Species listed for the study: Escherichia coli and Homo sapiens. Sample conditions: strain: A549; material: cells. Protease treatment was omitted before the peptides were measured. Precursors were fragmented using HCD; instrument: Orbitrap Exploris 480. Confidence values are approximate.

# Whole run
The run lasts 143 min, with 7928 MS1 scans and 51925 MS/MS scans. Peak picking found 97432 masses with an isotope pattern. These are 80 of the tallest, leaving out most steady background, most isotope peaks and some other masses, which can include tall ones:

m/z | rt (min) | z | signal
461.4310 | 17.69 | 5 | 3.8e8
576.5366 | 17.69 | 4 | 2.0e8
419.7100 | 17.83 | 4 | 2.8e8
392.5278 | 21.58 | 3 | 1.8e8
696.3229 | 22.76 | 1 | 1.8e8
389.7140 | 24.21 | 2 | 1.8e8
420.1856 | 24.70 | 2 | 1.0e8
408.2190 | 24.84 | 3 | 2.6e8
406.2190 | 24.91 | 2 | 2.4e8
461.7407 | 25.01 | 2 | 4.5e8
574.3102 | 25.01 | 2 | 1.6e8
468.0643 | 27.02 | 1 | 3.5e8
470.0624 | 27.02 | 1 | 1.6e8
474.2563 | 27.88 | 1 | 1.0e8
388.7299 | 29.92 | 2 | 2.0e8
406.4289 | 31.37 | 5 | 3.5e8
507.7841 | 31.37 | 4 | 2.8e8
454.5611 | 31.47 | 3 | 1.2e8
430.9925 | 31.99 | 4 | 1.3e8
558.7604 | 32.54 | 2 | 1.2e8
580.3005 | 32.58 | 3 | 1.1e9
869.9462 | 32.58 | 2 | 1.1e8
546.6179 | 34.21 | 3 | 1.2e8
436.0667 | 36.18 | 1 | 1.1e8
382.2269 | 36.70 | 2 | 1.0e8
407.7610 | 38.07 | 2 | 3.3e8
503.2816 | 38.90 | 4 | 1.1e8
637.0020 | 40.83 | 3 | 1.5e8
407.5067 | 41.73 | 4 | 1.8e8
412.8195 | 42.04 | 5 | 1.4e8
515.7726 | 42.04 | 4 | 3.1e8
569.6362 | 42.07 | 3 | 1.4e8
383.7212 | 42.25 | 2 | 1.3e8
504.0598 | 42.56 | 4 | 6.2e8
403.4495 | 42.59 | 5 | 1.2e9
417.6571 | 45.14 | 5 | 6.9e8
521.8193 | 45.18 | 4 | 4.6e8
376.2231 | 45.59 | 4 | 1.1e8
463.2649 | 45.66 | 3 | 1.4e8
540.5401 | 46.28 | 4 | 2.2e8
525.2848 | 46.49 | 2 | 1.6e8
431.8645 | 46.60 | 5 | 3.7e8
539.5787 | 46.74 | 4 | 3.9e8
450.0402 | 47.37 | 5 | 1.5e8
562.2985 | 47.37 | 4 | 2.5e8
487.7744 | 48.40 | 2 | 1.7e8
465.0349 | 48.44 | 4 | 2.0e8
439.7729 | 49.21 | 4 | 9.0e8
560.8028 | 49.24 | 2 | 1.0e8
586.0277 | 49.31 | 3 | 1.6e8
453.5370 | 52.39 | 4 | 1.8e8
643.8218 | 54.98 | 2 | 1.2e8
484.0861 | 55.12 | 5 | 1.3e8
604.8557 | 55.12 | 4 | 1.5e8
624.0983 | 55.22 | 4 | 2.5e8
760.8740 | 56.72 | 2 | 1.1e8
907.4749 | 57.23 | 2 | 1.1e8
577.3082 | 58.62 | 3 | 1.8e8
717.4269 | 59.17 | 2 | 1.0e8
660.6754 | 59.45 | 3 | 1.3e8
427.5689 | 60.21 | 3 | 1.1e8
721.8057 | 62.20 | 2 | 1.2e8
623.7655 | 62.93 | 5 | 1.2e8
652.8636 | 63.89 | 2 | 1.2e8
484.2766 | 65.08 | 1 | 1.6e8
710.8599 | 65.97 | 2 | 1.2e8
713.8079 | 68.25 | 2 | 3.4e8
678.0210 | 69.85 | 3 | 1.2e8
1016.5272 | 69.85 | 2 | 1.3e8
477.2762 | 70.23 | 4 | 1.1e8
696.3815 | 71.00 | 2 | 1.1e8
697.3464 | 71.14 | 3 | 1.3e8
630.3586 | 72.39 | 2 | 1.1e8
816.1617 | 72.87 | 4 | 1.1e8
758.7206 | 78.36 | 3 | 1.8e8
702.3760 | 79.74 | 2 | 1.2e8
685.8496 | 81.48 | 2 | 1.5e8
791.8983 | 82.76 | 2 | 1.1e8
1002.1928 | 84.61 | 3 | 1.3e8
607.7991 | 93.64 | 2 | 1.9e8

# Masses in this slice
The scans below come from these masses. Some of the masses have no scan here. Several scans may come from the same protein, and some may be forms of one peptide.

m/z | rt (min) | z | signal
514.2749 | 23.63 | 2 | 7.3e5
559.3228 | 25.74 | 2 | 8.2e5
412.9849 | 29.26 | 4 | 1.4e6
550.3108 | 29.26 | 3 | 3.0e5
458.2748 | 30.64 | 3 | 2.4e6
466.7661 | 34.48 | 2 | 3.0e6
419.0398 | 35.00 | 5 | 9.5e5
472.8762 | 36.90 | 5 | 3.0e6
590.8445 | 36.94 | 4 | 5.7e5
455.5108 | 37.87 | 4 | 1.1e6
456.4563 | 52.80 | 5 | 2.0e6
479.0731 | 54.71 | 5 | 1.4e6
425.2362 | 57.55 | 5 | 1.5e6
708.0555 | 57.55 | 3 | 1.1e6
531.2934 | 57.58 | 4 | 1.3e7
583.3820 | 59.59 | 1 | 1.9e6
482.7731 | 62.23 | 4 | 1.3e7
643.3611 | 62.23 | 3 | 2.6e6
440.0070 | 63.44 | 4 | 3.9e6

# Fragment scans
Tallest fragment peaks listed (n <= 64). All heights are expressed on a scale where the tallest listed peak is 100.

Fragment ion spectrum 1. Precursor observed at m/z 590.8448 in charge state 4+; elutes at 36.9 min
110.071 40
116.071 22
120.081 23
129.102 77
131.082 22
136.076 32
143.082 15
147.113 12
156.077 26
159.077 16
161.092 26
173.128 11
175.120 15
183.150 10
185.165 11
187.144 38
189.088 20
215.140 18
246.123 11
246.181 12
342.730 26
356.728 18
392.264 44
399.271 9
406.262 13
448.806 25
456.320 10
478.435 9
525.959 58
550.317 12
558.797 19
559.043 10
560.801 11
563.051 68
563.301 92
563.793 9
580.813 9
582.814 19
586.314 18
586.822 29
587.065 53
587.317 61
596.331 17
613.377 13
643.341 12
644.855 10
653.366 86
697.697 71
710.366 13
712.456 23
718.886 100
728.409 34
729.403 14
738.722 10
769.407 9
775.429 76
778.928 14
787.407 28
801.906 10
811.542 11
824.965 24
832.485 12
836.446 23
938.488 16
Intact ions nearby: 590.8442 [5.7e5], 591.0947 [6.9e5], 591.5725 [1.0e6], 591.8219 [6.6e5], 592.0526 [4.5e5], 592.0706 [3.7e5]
Possible peptides:
1) SLRGKAVVLMGKNTMMRKAIR [fairly high]
From: Large ribosomal subunit protein uL10 (RPLP0, P05388)
Peak annotations: y1 at 175.12, y9^2+ at 560.80, y11^2+ at 653.37, y12^2+ at 718.89, y13^2+ at 775.43, y14^2+ at 824.97, y14^3+ at 550.32, b6 at 613.38, b7 at 712.46, b7^2+ at 356.73, b8^2+ at 406.26, y11-17^2+ at 644.86, y12-17^2+ at 710.37, a2 at 173.13

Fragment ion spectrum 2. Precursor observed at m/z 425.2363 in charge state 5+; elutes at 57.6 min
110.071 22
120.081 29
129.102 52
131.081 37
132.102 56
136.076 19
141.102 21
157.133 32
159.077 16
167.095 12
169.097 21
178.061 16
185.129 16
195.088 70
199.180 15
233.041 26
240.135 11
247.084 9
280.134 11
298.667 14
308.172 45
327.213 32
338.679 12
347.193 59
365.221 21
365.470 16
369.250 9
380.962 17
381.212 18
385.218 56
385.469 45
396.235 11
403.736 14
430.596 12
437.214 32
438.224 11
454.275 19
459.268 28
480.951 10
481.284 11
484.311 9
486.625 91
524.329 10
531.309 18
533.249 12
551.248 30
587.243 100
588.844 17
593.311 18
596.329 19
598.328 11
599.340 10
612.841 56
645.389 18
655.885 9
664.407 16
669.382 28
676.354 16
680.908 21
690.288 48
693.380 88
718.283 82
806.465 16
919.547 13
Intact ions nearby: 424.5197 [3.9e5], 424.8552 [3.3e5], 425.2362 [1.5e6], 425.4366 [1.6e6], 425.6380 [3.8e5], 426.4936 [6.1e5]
Possible peptides:
1) GHLENNPALEKLLPHIRGN [high]
From: Large ribosomal subunit protein uL10 (RPLP0, P05388)
Peak annotations: y4 at 459.27, y5 at 596.33, y5^2+ at 298.67, y6 at 693.38, y6^2+ at 347.19, y7 at 806.47, y7^2+ at 403.74, y8 at 919.55, y9^2+ at 524.33, y10^2+ at 588.84, y11^2+ at 645.39, y11^3+ at 430.60, y12^2+ at 680.91, y12^3+ at 454.28, y13^3+ at 486.63, b2 at 195.09, b3 at 308.17, b4 at 437.21, y6-17 at 676.35, y6-17^2+ at 338.68, b5-18 at 533.25, a2 at 167.10, int. PA-28 at 141.10, int. AL-28 at 157.13, int. PA at 169.10, int. AL at 185.13, int. IRG at 327.21, int. LEKL at 484.31, imm. H at 110.07

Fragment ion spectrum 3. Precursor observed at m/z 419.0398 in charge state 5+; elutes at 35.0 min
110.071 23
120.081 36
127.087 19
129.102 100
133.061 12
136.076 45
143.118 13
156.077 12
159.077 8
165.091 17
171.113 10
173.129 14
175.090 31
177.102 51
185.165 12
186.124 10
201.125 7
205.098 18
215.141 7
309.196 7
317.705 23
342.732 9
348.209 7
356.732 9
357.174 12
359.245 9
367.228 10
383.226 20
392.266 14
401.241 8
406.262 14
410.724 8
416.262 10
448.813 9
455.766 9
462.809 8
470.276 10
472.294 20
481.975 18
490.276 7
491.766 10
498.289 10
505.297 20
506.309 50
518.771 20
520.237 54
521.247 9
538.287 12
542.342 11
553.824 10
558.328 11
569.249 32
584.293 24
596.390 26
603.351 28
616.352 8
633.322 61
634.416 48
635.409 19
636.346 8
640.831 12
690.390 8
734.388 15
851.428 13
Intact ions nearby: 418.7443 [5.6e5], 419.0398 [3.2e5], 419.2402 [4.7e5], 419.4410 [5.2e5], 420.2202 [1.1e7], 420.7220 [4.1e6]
Relative to scan 1, the neutral mass is about 269.19 Da lighter. Shared peaks include that scan's b7^2+ and b8^2+. Moved by the same mass, divided by the ion's charge: scan 1's y11^2+ to 518.77 (y9^2+ here), y12^2+ to 584.29 (y10^2+ here), y13^2+ to 640.83 (y11^2+ here).
Possible peptides:
1) SLRGKAVVLMGKNTMMRKA [fairly high]
From: Large ribosomal subunit protein uL10 (RPLP0, P05388)
Peak annotations: y4 at 505.30, y7 at 851.43, y9^2+ at 518.77, y10^2+ at 584.29, y11^2+ at 640.83, b2 at 201.13, b5 at 542.34, b7^2+ at 356.73, b8^2+ at 406.26, b9^2+ at 462.81, b7-17^2+ at 348.21, a2 at 173.13

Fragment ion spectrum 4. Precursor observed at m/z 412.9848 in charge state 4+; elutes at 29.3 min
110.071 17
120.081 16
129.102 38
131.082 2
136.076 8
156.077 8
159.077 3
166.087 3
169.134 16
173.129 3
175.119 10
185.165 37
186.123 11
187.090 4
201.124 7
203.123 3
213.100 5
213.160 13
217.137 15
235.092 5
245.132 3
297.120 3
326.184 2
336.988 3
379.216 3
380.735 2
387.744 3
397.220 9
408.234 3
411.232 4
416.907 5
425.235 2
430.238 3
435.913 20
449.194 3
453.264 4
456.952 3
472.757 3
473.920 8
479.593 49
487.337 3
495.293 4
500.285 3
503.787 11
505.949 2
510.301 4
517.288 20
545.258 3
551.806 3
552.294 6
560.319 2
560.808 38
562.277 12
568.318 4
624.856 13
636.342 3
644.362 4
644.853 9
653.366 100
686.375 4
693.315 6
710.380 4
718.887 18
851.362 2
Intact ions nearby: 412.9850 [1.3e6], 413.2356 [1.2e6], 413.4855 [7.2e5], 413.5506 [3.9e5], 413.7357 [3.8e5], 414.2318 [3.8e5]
Relative to scan 1, the neutral mass is about 711.44 Da lighter. The peaks in common include scan 1's y1, y9^2+, y11^2+ and y12^2+.
Possible peptides:
1) VLMGKNTMMRKAIR [high]
From: Large ribosomal subunit protein uL10 (RPLP0, P05388) (or a close relative)
Peak annotations: y1 at 175.12, y4 at 487.34, y6^2+ at 387.74, y7^2+ at 453.26, y8^2+ at 503.79, y9^2+ at 560.81, y10^2+ at 624.86, y10^3+ at 416.91, y11^2+ at 653.37, y11^3+ at 435.91, y12^2+ at 718.89, y12^3+ at 479.59, y13^3+ at 517.29, b2 at 213.16, y9-18^2+ at 551.81, y9-17^2+ at 552.29, y11-18^2+ at 644.36, y11-17^2+ at 644.85, y12-17^2+ at 710.38, a2 at 185.17, int. GK at 186.12, int. LM-28 at 217.14, int. LM at 245.13

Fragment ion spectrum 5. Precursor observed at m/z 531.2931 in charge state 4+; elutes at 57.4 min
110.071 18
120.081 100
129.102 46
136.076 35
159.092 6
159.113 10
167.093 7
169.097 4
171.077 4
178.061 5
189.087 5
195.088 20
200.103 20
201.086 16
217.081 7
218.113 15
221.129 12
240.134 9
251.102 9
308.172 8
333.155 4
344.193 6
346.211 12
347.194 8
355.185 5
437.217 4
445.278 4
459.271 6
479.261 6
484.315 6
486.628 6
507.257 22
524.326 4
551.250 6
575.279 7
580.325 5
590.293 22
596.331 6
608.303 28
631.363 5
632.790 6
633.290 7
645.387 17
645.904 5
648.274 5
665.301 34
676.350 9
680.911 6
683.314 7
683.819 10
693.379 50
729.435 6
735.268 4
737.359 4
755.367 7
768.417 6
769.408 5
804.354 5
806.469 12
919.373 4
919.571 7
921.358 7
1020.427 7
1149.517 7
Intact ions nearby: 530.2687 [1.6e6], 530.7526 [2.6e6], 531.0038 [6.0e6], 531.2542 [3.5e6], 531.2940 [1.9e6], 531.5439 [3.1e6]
Same neutral mass as scan 2, at another charge and at about the same time. The peaks in common include scan 2's y5, y6, y6^2+, y7, y9^2+, y11^2+, y12^2+ and y13^3+.
Possible peptides:
1) GHLENNPALEKLLPHIRGN [high]
From: Large ribosomal subunit protein uL10 (RPLP0, P05388)
Peak annotations: y4 at 459.27, y5 at 596.33, y6 at 693.38, y6^2+ at 347.19, y7 at 806.47, y9^2+ at 524.33, y11^2+ at 645.39, y12^2+ at 680.91, y13^2+ at 729.44, y13^3+ at 486.63, b2 at 195.09, b3 at 308.17, b4 at 437.22, b5 at 551.25, b6 at 665.30, b6^2+ at 333.16, y6-17 at 676.35, y10-17^2+ at 580.33, b6-17 at 648.27, a2 at 167.09, int. LEKL at 484.32, imm. H at 110.07

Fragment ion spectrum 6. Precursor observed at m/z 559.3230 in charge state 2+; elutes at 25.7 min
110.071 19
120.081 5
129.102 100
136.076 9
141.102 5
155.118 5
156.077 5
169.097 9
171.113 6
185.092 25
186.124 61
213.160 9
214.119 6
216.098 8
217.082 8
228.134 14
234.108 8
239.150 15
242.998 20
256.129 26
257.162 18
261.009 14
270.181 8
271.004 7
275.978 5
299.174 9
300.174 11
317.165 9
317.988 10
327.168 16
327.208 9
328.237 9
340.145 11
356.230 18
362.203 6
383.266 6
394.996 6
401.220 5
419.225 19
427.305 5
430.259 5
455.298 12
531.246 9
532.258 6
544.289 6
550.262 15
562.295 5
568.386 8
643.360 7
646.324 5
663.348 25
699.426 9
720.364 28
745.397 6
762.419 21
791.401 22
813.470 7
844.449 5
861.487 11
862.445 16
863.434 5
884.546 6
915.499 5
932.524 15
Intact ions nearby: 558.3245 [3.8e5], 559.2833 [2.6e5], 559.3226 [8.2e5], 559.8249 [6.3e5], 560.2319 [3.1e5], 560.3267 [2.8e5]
Possible peptides:
1) GKAVVLMGKNT [high]
From: Large ribosomal subunit protein uL10 (RPLP0, P05388)
Peak annotations: y2 at 234.11, y3 at 362.20, y4 at 419.23, y5 at 550.26, y6 at 663.35, y7 at 762.42, y8 at 861.49, y9 at 932.52, b2 at 186.12, b3 at 257.16, b4 at 356.23, b5 at 455.30, b6 at 568.39, b7 at 699.43, b9 at 884.55, y2-18 at 216.10, y2-17 at 217.08, y4-18 at 401.22, y5-18 at 532.26, y6-17 at 646.32, y7-17 at 745.40, y9-17 at 915.50, b2-17 at 169.10, b3-18 at 239.15, a4 at 328.24, a5 at 427.31, int. AVV at 270.18, int. MGK at 317.17, int. AVVL at 383.27

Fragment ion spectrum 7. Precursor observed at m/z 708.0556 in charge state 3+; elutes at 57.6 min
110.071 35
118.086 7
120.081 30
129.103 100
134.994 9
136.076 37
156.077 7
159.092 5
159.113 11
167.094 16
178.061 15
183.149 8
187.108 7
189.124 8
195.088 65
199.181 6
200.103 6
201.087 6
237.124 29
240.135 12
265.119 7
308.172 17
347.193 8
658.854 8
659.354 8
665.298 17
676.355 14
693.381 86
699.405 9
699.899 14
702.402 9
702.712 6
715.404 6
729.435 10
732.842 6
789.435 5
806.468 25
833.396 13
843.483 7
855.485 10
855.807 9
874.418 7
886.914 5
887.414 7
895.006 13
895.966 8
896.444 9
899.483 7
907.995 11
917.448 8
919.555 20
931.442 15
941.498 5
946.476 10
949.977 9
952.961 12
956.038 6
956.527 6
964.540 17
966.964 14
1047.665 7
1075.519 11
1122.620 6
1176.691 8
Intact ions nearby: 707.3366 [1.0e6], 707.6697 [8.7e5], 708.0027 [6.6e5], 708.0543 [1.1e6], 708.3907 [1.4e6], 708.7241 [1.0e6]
Same neutral mass as scan 2, at another charge and at about the same time. Recurring here: scan 2's b2, b3, y6, y6^2+, y7 and y8.
Possible peptides:
1) GHLENNPALEKLLPHIRGN [high]
From: Large ribosomal subunit protein uL10 (RPLP0, P05388)
Peak annotations: y6 at 693.38, y6^2+ at 347.19, y7 at 806.47, y8 at 919.56, y10 at 1176.69, y13^2+ at 729.44, y15^2+ at 843.48, y16^2+ at 908.00, y17^2+ at 964.54, b2 at 195.09, b3 at 308.17, b6 at 665.30, b8 at 833.40, b9 at 946.48, b10 at 1075.52, b12^2+ at 658.85, b13^2+ at 715.40, y6-17 at 676.36, y7-17 at 789.44, y16-17^2+ at 899.48, y17-17^2+ at 956.04, a2 at 167.09, imm. H at 110.07, b12^2+ M+1 at 659.35

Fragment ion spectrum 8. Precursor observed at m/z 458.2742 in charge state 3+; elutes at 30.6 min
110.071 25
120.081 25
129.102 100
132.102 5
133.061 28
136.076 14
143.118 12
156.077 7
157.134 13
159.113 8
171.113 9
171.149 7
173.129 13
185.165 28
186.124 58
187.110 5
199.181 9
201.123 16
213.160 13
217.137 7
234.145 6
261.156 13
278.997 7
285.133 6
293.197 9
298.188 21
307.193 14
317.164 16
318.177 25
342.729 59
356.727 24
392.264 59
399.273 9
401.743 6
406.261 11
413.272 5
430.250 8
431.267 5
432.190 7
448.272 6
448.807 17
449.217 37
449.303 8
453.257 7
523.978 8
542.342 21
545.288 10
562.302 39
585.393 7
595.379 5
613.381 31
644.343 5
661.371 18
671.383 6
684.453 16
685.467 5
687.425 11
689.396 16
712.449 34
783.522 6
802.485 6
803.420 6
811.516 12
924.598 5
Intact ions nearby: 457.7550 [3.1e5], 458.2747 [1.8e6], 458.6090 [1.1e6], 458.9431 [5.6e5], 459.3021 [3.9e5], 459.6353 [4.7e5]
Compared with scan 3, this peptide measures about 718.36 Da lighter. Shared peaks include that scan's b2, b5, b7^2+ and b8^2+. Shifted by that mass: that scan's y7 to 133.06 (y1 here).
Possible peptides:
1) SLRGKAVVLMGKN [high]
From: Large ribosomal subunit protein uL10 (RPLP0, P05388)
Peak annotations: y1 at 133.06, y2 at 261.16, y3 at 318.18, y4 at 449.22, y5 at 562.30, y6 at 661.37, b2 at 201.12, b5 at 542.34, b6 at 613.38, b6^2+ at 307.19, b7 at 712.45, b7^2+ at 356.73, b8 at 811.52, b8^2+ at 406.26, b9 at 924.60, y4-17 at 432.19, y6-17 at 644.34, b6-18^2+ at 298.19, a2 at 173.13, a7 at 684.45, a8 at 783.52, int. MGK at 317.16, int. LMGK at 430.25

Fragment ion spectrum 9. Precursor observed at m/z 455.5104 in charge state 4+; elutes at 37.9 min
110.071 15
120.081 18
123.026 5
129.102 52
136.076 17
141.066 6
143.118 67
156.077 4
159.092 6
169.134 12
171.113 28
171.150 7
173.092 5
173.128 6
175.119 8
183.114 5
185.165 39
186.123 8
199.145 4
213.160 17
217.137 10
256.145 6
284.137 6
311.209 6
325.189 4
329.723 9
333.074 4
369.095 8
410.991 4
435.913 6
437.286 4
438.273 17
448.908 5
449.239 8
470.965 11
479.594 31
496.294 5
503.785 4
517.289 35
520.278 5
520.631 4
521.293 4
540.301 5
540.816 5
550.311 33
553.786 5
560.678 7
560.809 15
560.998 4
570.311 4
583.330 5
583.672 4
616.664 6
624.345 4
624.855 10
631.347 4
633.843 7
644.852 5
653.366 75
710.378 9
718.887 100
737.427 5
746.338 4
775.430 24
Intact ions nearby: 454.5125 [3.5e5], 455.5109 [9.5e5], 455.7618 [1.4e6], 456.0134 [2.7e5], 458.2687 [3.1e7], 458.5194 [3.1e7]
Relative to scan 4, the neutral mass is about 170.10 Da heavier. Shared peaks include scan 4's y8^2+, y9^2+, y10^2+, y11^2+, y11^3+, y12^2+, y12^3+ and y13^3+.
Possible peptides:
1) AVVLMGKNTMMRKAIR [high]
From: Large ribosomal subunit protein uL10 (RPLP0, P05388)
Peak annotations: y1 at 175.12, y8^2+ at 503.79, y9^2+ at 560.81, y10^2+ at 624.86, y11^2+ at 653.37, y11^3+ at 435.91, y12^2+ at 718.89, y12^3+ at 479.59, y13^2+ at 775.43, y13^3+ at 517.29, y14^3+ at 550.31, y15^3+ at 583.33, b2 at 171.11, y11-17^2+ at 644.85, y12-17^2+ at 710.38, b5-18 at 496.29, a2 at 143.12, int. VV-28 at 171.15, int. VL-28 at 185.17, int. GK at 186.12, int. VV at 199.15, int. VL at 213.16

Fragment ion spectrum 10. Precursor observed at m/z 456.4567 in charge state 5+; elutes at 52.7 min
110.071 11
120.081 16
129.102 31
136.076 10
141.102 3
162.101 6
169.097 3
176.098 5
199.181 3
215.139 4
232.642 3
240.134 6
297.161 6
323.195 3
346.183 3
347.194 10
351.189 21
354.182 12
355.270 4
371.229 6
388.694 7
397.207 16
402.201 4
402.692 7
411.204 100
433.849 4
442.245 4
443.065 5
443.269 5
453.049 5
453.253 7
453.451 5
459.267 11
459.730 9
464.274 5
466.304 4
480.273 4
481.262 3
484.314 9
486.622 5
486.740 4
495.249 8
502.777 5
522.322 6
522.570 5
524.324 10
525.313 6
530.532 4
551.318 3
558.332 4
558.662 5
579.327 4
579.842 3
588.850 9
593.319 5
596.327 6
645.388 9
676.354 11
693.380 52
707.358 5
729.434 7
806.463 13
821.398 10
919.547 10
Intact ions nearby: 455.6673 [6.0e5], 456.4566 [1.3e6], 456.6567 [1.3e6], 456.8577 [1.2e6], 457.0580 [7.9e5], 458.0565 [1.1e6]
Relative to scan 2, the neutral mass is about 156.10 Da heavier. Recurring here: that scan's y6, y6^2+, y7, y8, y9^2+, y10^2+, y11^2+ and y13^3+. Moved by the same mass: scan 2's b2 to 351.19 (b3 here), b3 to 464.27 (b4 here), b4 to 593.32 (b5 here).
Possible peptides:
1) RGHLENNPALEKLLPHIRGN [high]
From: Large ribosomal subunit protein uL10 (RPLP0, P05388)
Peak annotations: y3 at 346.18, y4 at 459.27, y5 at 596.33, y6 at 693.38, y6^2+ at 347.19, y7 at 806.46, y8 at 919.55, y9^2+ at 524.32, y10^2+ at 588.85, y11^2+ at 645.39, y13^2+ at 729.43, y13^3+ at 486.62, b3 at 351.19, b3^2+ at 176.10, b4 at 464.27, b4^2+ at 232.64, b5 at 593.32, b5^2+ at 297.16, b6 at 707.36, b6^2+ at 354.18, b7 at 821.40, b7^2+ at 411.20, b8^2+ at 459.73, b9^2+ at 495.25, y4-17 at 442.25, y6-17 at 676.35, y10-18^2+ at 579.84, b7-18^2+ at 402.20, b7-17^2+ at 402.69, b9-17^2+ at 486.74, a3 at 323.20, prec-17^5+ at 453.05, int. PA-28 at 141.10, int. PA at 169.10, int. KLL at 355.27, int. LEK at 371.23, int. LEKL at 484.31, imm. H at 110.07, prec-17^5+ M+1 at 453.25, prec-17^5+ M+2 at 453.45

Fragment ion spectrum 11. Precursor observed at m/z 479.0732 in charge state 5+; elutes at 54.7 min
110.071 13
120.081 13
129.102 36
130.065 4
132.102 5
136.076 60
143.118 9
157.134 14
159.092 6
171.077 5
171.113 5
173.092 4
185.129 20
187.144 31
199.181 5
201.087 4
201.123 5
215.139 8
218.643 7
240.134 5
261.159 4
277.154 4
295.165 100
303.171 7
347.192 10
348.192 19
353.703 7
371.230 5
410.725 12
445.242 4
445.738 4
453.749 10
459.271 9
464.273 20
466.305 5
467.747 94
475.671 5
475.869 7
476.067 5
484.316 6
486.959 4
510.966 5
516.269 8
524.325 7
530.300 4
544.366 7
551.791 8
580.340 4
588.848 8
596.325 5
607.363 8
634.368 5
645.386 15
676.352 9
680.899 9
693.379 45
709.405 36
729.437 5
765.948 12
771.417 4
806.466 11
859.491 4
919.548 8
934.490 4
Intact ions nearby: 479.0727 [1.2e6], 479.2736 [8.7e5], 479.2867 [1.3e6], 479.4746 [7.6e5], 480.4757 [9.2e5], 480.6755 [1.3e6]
Relative to scan 10, this peptide measures about 113.08 Da heavier. Recurring here: scan 10's y6, y6^2+, y7, y8, y9^2+, y10^2+, y11^2+ and y13^2+. Moved by the same mass, divided by the ion's charge: that scan's b3 to 464.27 (b4 here), b5^2+ to 353.70 (b6^2+ here), b6^2+ to 410.73 (b7^2+ here), b7 to 934.49 (b8 here), b7^2+ to 467.75 (b8^2+ here).
Possible peptides:
1) IRGHLENNPALEKLLPHIRGN [high]
From: Large ribosomal subunit protein uL10 (RPLP0, P05388)
Peak annotations: y4 at 459.27, y5 at 596.33, y6 at 693.38, y6^2+ at 347.19, y7 at 806.47, y8 at 919.55, y9^2+ at 524.33, y10^2+ at 588.85, y11^2+ at 645.39, y12^2+ at 680.90, y13^2+ at 729.44, b4 at 464.27, b6^2+ at 353.70, b7^2+ at 410.73, b8 at 934.49, b8^2+ at 467.75, b9^2+ at 516.27, b10^2+ at 551.79, y6-17 at 676.35, y10-17^2+ at 580.34, prec-17^5+ at 475.67, int. LEK at 371.23, int. LEKL at 484.32, imm. H at 110.07, prec-17^5+ M+1 at 475.87, prec-17^5+ M+2 at 476.07

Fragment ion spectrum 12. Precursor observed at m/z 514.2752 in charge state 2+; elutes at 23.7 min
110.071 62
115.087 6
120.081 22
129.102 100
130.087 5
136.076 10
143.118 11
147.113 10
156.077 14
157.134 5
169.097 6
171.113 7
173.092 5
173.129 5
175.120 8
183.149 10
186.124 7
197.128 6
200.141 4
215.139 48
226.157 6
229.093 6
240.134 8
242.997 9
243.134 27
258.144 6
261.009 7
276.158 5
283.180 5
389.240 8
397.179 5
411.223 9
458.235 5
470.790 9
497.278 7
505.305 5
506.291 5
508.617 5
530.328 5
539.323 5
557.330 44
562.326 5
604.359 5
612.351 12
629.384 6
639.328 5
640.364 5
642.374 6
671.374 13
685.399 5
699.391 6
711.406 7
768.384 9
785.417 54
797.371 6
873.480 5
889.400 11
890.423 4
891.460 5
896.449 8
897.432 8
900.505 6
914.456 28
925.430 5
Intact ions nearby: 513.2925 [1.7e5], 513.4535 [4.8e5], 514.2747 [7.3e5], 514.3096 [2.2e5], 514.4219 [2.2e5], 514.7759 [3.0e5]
Possible peptides:
1) LENNPALEK [high]
From: Large ribosomal subunit protein uL10 (RPLP0, P05388) (or a close relative)
Peak annotations: y1 at 147.11, y2 at 276.16, y3 at 389.24, y5 at 557.33, y6 at 671.37, y7 at 785.42, y8 at 914.46, b2 at 243.13, y1-18 at 129.10, y1-17 at 130.09, y2-18 at 258.14, y5-18 at 539.32, y7-17 at 768.38, y8-18 at 896.45, y8-17 at 897.43, a2 at 215.14, int. PALE at 411.22

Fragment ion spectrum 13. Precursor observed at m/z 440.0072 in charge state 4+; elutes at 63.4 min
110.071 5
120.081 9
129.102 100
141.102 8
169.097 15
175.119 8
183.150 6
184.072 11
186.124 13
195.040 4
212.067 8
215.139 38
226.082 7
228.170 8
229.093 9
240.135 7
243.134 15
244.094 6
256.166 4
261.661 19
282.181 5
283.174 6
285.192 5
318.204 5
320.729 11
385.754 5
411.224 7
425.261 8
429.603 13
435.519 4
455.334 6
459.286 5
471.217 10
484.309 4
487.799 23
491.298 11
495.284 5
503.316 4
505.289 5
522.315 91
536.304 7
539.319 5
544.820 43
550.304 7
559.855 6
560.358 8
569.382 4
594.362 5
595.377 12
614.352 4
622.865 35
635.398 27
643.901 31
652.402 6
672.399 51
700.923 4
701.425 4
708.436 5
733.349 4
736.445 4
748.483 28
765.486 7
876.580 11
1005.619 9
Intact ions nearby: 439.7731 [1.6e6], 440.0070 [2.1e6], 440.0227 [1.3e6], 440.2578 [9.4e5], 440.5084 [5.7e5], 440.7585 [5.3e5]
Compared with scan 12, the neutral mass is about 729.46 Da heavier. Shared peaks include scan 12's b2. Moved by the same mass: that scan's y1 to 876.58 (y7 here), y2 to 1005.62 (y8 here).
Possible peptides:
1) LENNPALEKLLPHIR [high]
From: Large ribosomal subunit protein uL10 (RPLP0, P05388)
Peak annotations: y1 at 175.12, y3 at 425.26, y4 at 522.32, y4^2+ at 261.66, y5 at 635.40, y5^2+ at 318.20, y6 at 748.48, y7 at 876.58, y8 at 1005.62, y8^2+ at 503.32, y9^2+ at 559.86, y10^2+ at 595.38, y11^2+ at 643.90, y11^3+ at 429.60, y12^2+ at 700.92, b2 at 243.13, b4 at 471.22, y4-17 at 505.29, a2 at 215.14, int. PA-28 at 141.10, int. PA at 169.10, int. EN-18 at 226.08, int. NN at 229.09, int. EN at 244.09, int. PAL at 282.18, int. PALE at 411.22, int. LEKL at 484.31, int. PALEK at 539.32, int. PALEKL at 652.40, imm. H at 110.07, y9^2+ M+1 at 560.36, y12^2+ M+1 at 701.43

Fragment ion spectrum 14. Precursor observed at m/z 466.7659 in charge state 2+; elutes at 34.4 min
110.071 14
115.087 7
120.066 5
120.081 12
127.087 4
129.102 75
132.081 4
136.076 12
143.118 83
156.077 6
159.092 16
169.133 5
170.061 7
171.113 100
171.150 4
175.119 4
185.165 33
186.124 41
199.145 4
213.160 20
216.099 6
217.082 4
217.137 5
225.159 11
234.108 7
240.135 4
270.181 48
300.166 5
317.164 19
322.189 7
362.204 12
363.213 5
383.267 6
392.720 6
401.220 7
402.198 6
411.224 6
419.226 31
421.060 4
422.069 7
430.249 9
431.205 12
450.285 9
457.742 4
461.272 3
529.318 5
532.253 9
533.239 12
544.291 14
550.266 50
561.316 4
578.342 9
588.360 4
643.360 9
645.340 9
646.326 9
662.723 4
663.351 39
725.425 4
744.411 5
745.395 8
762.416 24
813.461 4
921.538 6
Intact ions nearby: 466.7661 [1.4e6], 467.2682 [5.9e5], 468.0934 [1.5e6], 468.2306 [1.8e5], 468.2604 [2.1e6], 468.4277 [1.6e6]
Compared with scan 6, this peptide measures about 185.11 Da lighter. Shared peaks include scan 6's y2, y3, y4, y5, y6 and y7. Shifted by that mass: that scan's b4 to 171.11 (b2 here), b5 to 270.18 (b3 here), b6 to 383.27 (b4 here).
Possible peptides:
1) AVVLMGKNT [high]
From: Large ribosomal subunit protein uL10 (RPLP0, P05388)
Peak annotations: y1 at 120.07, y2 at 234.11, y3 at 362.20, y4 at 419.23, y5 at 550.27, y6 at 663.35, y7 at 762.42, b2 at 171.11, b3 at 270.18, b4 at 383.27, b8 at 813.46, y2-18 at 216.10, y2-17 at 217.08, y4-17 at 402.20, y5-18 at 532.25, y5-17 at 533.24, y6-18 at 645.34, y6-17 at 646.33, y7-18 at 744.41, y7-17 at 745.40, a2 at 143.12, int. VV-28 at 171.15, int. VL-28 at 185.17, int. GK at 186.12, int. VV at 199.15, int. VL at 213.16, int. GKN at 300.17, int. MGK at 317.16, int. VLMG at 401.22, int. LMGK at 430.25, int. MGKN at 431.21

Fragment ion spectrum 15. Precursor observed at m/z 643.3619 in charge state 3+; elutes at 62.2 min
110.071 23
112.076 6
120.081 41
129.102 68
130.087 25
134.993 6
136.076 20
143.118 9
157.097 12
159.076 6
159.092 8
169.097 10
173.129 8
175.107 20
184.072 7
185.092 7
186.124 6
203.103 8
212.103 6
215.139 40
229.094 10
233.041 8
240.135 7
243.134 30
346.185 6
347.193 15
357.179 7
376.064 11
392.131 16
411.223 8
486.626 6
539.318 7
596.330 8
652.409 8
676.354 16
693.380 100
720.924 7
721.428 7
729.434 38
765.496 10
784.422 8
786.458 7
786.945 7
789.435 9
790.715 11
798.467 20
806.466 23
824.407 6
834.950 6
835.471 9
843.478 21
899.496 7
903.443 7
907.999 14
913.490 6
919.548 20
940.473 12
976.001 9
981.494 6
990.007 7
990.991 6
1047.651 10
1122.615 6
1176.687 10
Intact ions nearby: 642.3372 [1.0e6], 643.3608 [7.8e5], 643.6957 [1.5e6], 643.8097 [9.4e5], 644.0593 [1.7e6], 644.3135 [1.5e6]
Against scan 13, the neutral mass is about 171.06 Da heavier. The peaks in common include scan 13's b2. Moved by the same mass, divided by the ion's charge: scan 13's y1 to 346.19 (y3 here), y3 to 596.33 (y5 here), y4 to 693.38 (y6 here), y4^2+ to 347.19 (y6^2+ here), y5 to 806.47 (y7 here).
Possible peptides:
1) LENNPALEKLLPHIRGN [high]
From: Large ribosomal subunit protein uL10 (RPLP0, P05388)
Peak annotations: y3 at 346.19, y5 at 596.33, y6 at 693.38, y6^2+ at 347.19, y7 at 806.47, y8 at 919.55, y9 at 1047.65, y10 at 1176.69, y13^2+ at 729.43, y14^2+ at 786.46, y15^2+ at 843.48, y16^2+ at 908.00, b2 at 243.13, b3 at 357.18, b10 at 1122.62, y6-17 at 676.35, y7-17 at 789.44, y13-17^2+ at 720.92, a2 at 215.14, int. PA at 169.10, int. NP at 212.10, int. NN at 229.09, int. PALE at 411.22, int. PALEK at 539.32, imm. H at 110.07, y13-17^2+ M+1 at 721.43

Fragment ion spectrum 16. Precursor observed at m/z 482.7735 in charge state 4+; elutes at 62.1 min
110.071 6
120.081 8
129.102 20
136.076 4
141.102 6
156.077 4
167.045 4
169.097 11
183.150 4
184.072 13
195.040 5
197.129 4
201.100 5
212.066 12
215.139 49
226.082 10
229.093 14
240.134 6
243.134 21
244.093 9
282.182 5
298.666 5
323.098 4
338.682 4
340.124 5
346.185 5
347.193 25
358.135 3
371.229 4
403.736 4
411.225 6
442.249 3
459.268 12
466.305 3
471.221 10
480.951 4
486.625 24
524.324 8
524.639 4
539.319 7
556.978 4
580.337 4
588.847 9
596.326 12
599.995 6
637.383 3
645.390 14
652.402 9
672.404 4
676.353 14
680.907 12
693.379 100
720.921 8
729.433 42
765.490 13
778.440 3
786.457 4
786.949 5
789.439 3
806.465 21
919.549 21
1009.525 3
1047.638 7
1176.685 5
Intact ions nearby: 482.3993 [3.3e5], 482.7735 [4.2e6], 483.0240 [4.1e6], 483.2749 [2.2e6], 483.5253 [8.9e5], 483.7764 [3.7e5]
The same neutral mass as scan 15, at another charge and at about the same time. Shared peaks include that scan's y6, y6^2+, y7, y8, y9, y10, y13^2+ and y14^2+.
Possible peptides:
1) LENNPALEKLLPHIRGN [high]
From: Large ribosomal subunit protein uL10 (RPLP0, P05388)
Peak annotations: y3 at 346.19, y4 at 459.27, y5 at 596.33, y5^2+ at 298.67, y6 at 693.38, y6^2+ at 347.19, y7 at 806.47, y7^2+ at 403.74, y8 at 919.55, y9 at 1047.64, y9^2+ at 524.32, y10 at 1176.69, y10^2+ at 588.85, y11^2+ at 645.39, y12^2+ at 680.91, y13^2+ at 729.43, y13^3+ at 486.63, y14^2+ at 786.46, y14^3+ at 524.64, b2 at 243.13, b4 at 471.22, b9 at 1009.53, b15^3+ at 580.34, y6-17 at 676.35, y6-17^2+ at 338.68, y7-17 at 789.44, y13-17^2+ at 720.92, a2 at 215.14, int. PA-28 at 141.10, int. PA at 169.10, int. NN-28 at 201.10, int. EN-18 at 226.08, int. NN at 229.09, int. EN at 244.09, int. PAL at 282.18, int. ENN-18 at 340.12, int. ENN at 358.14, int. LEK at 371.23, int. PALE at 411.23, int. PALEK at 539.32, int. PALEKL at 652.40, imm. H at 110.07

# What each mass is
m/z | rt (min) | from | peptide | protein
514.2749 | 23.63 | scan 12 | LENNPALEK | RPLP0 (or a close relative)
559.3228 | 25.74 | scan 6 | GKAVVLMGKNT | RPLP0
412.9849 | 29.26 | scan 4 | VLMGKNTMMRKAIR | RPLP0 (or a close relative)
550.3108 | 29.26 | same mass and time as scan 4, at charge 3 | VLMGKNTMMRKAIR | RPLP0 (or a close relative)
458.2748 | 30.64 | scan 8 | SLRGKAVVLMGKN | RPLP0
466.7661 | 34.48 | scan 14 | AVVLMGKNT | RPLP0
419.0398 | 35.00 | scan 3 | SLRGKAVVLMGKNTMMRKA | RPLP0
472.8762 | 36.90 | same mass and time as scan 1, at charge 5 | SLRGKAVVLMGKNTMMRKAIR | RPLP0
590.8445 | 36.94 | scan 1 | SLRGKAVVLMGKNTMMRKAIR | RPLP0
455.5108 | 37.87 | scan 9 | AVVLMGKNTMMRKAIR | RPLP0
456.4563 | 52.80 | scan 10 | RGHLENNPALEKLLPHIRGN | RPLP0
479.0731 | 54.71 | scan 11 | IRGHLENNPALEKLLPHIRGN | RPLP0
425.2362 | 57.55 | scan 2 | GHLENNPALEKLLPHIRGN | RPLP0
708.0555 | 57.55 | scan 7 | GHLENNPALEKLLPHIRGN | RPLP0
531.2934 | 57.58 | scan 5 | GHLENNPALEKLLPHIRGN | RPLP0
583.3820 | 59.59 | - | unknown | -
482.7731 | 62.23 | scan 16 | LENNPALEKLLPHIRGN | RPLP0
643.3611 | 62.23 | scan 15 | LENNPALEKLLPHIRGN | RPLP0
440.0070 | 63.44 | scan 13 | LENNPALEKLLPHIR | RPLP0

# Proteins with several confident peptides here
- Scans 1, 2, 3, 4, 5, 6, 7, 8, 9, 10, 11, 12, 13, 14, 15 and 16: 13 peptides of Large ribosomal subunit protein uL10 (RPLP0, P05388). These scans cover residues 46-85 of its 317 residues. 2 of the peptides could also come from a close relative.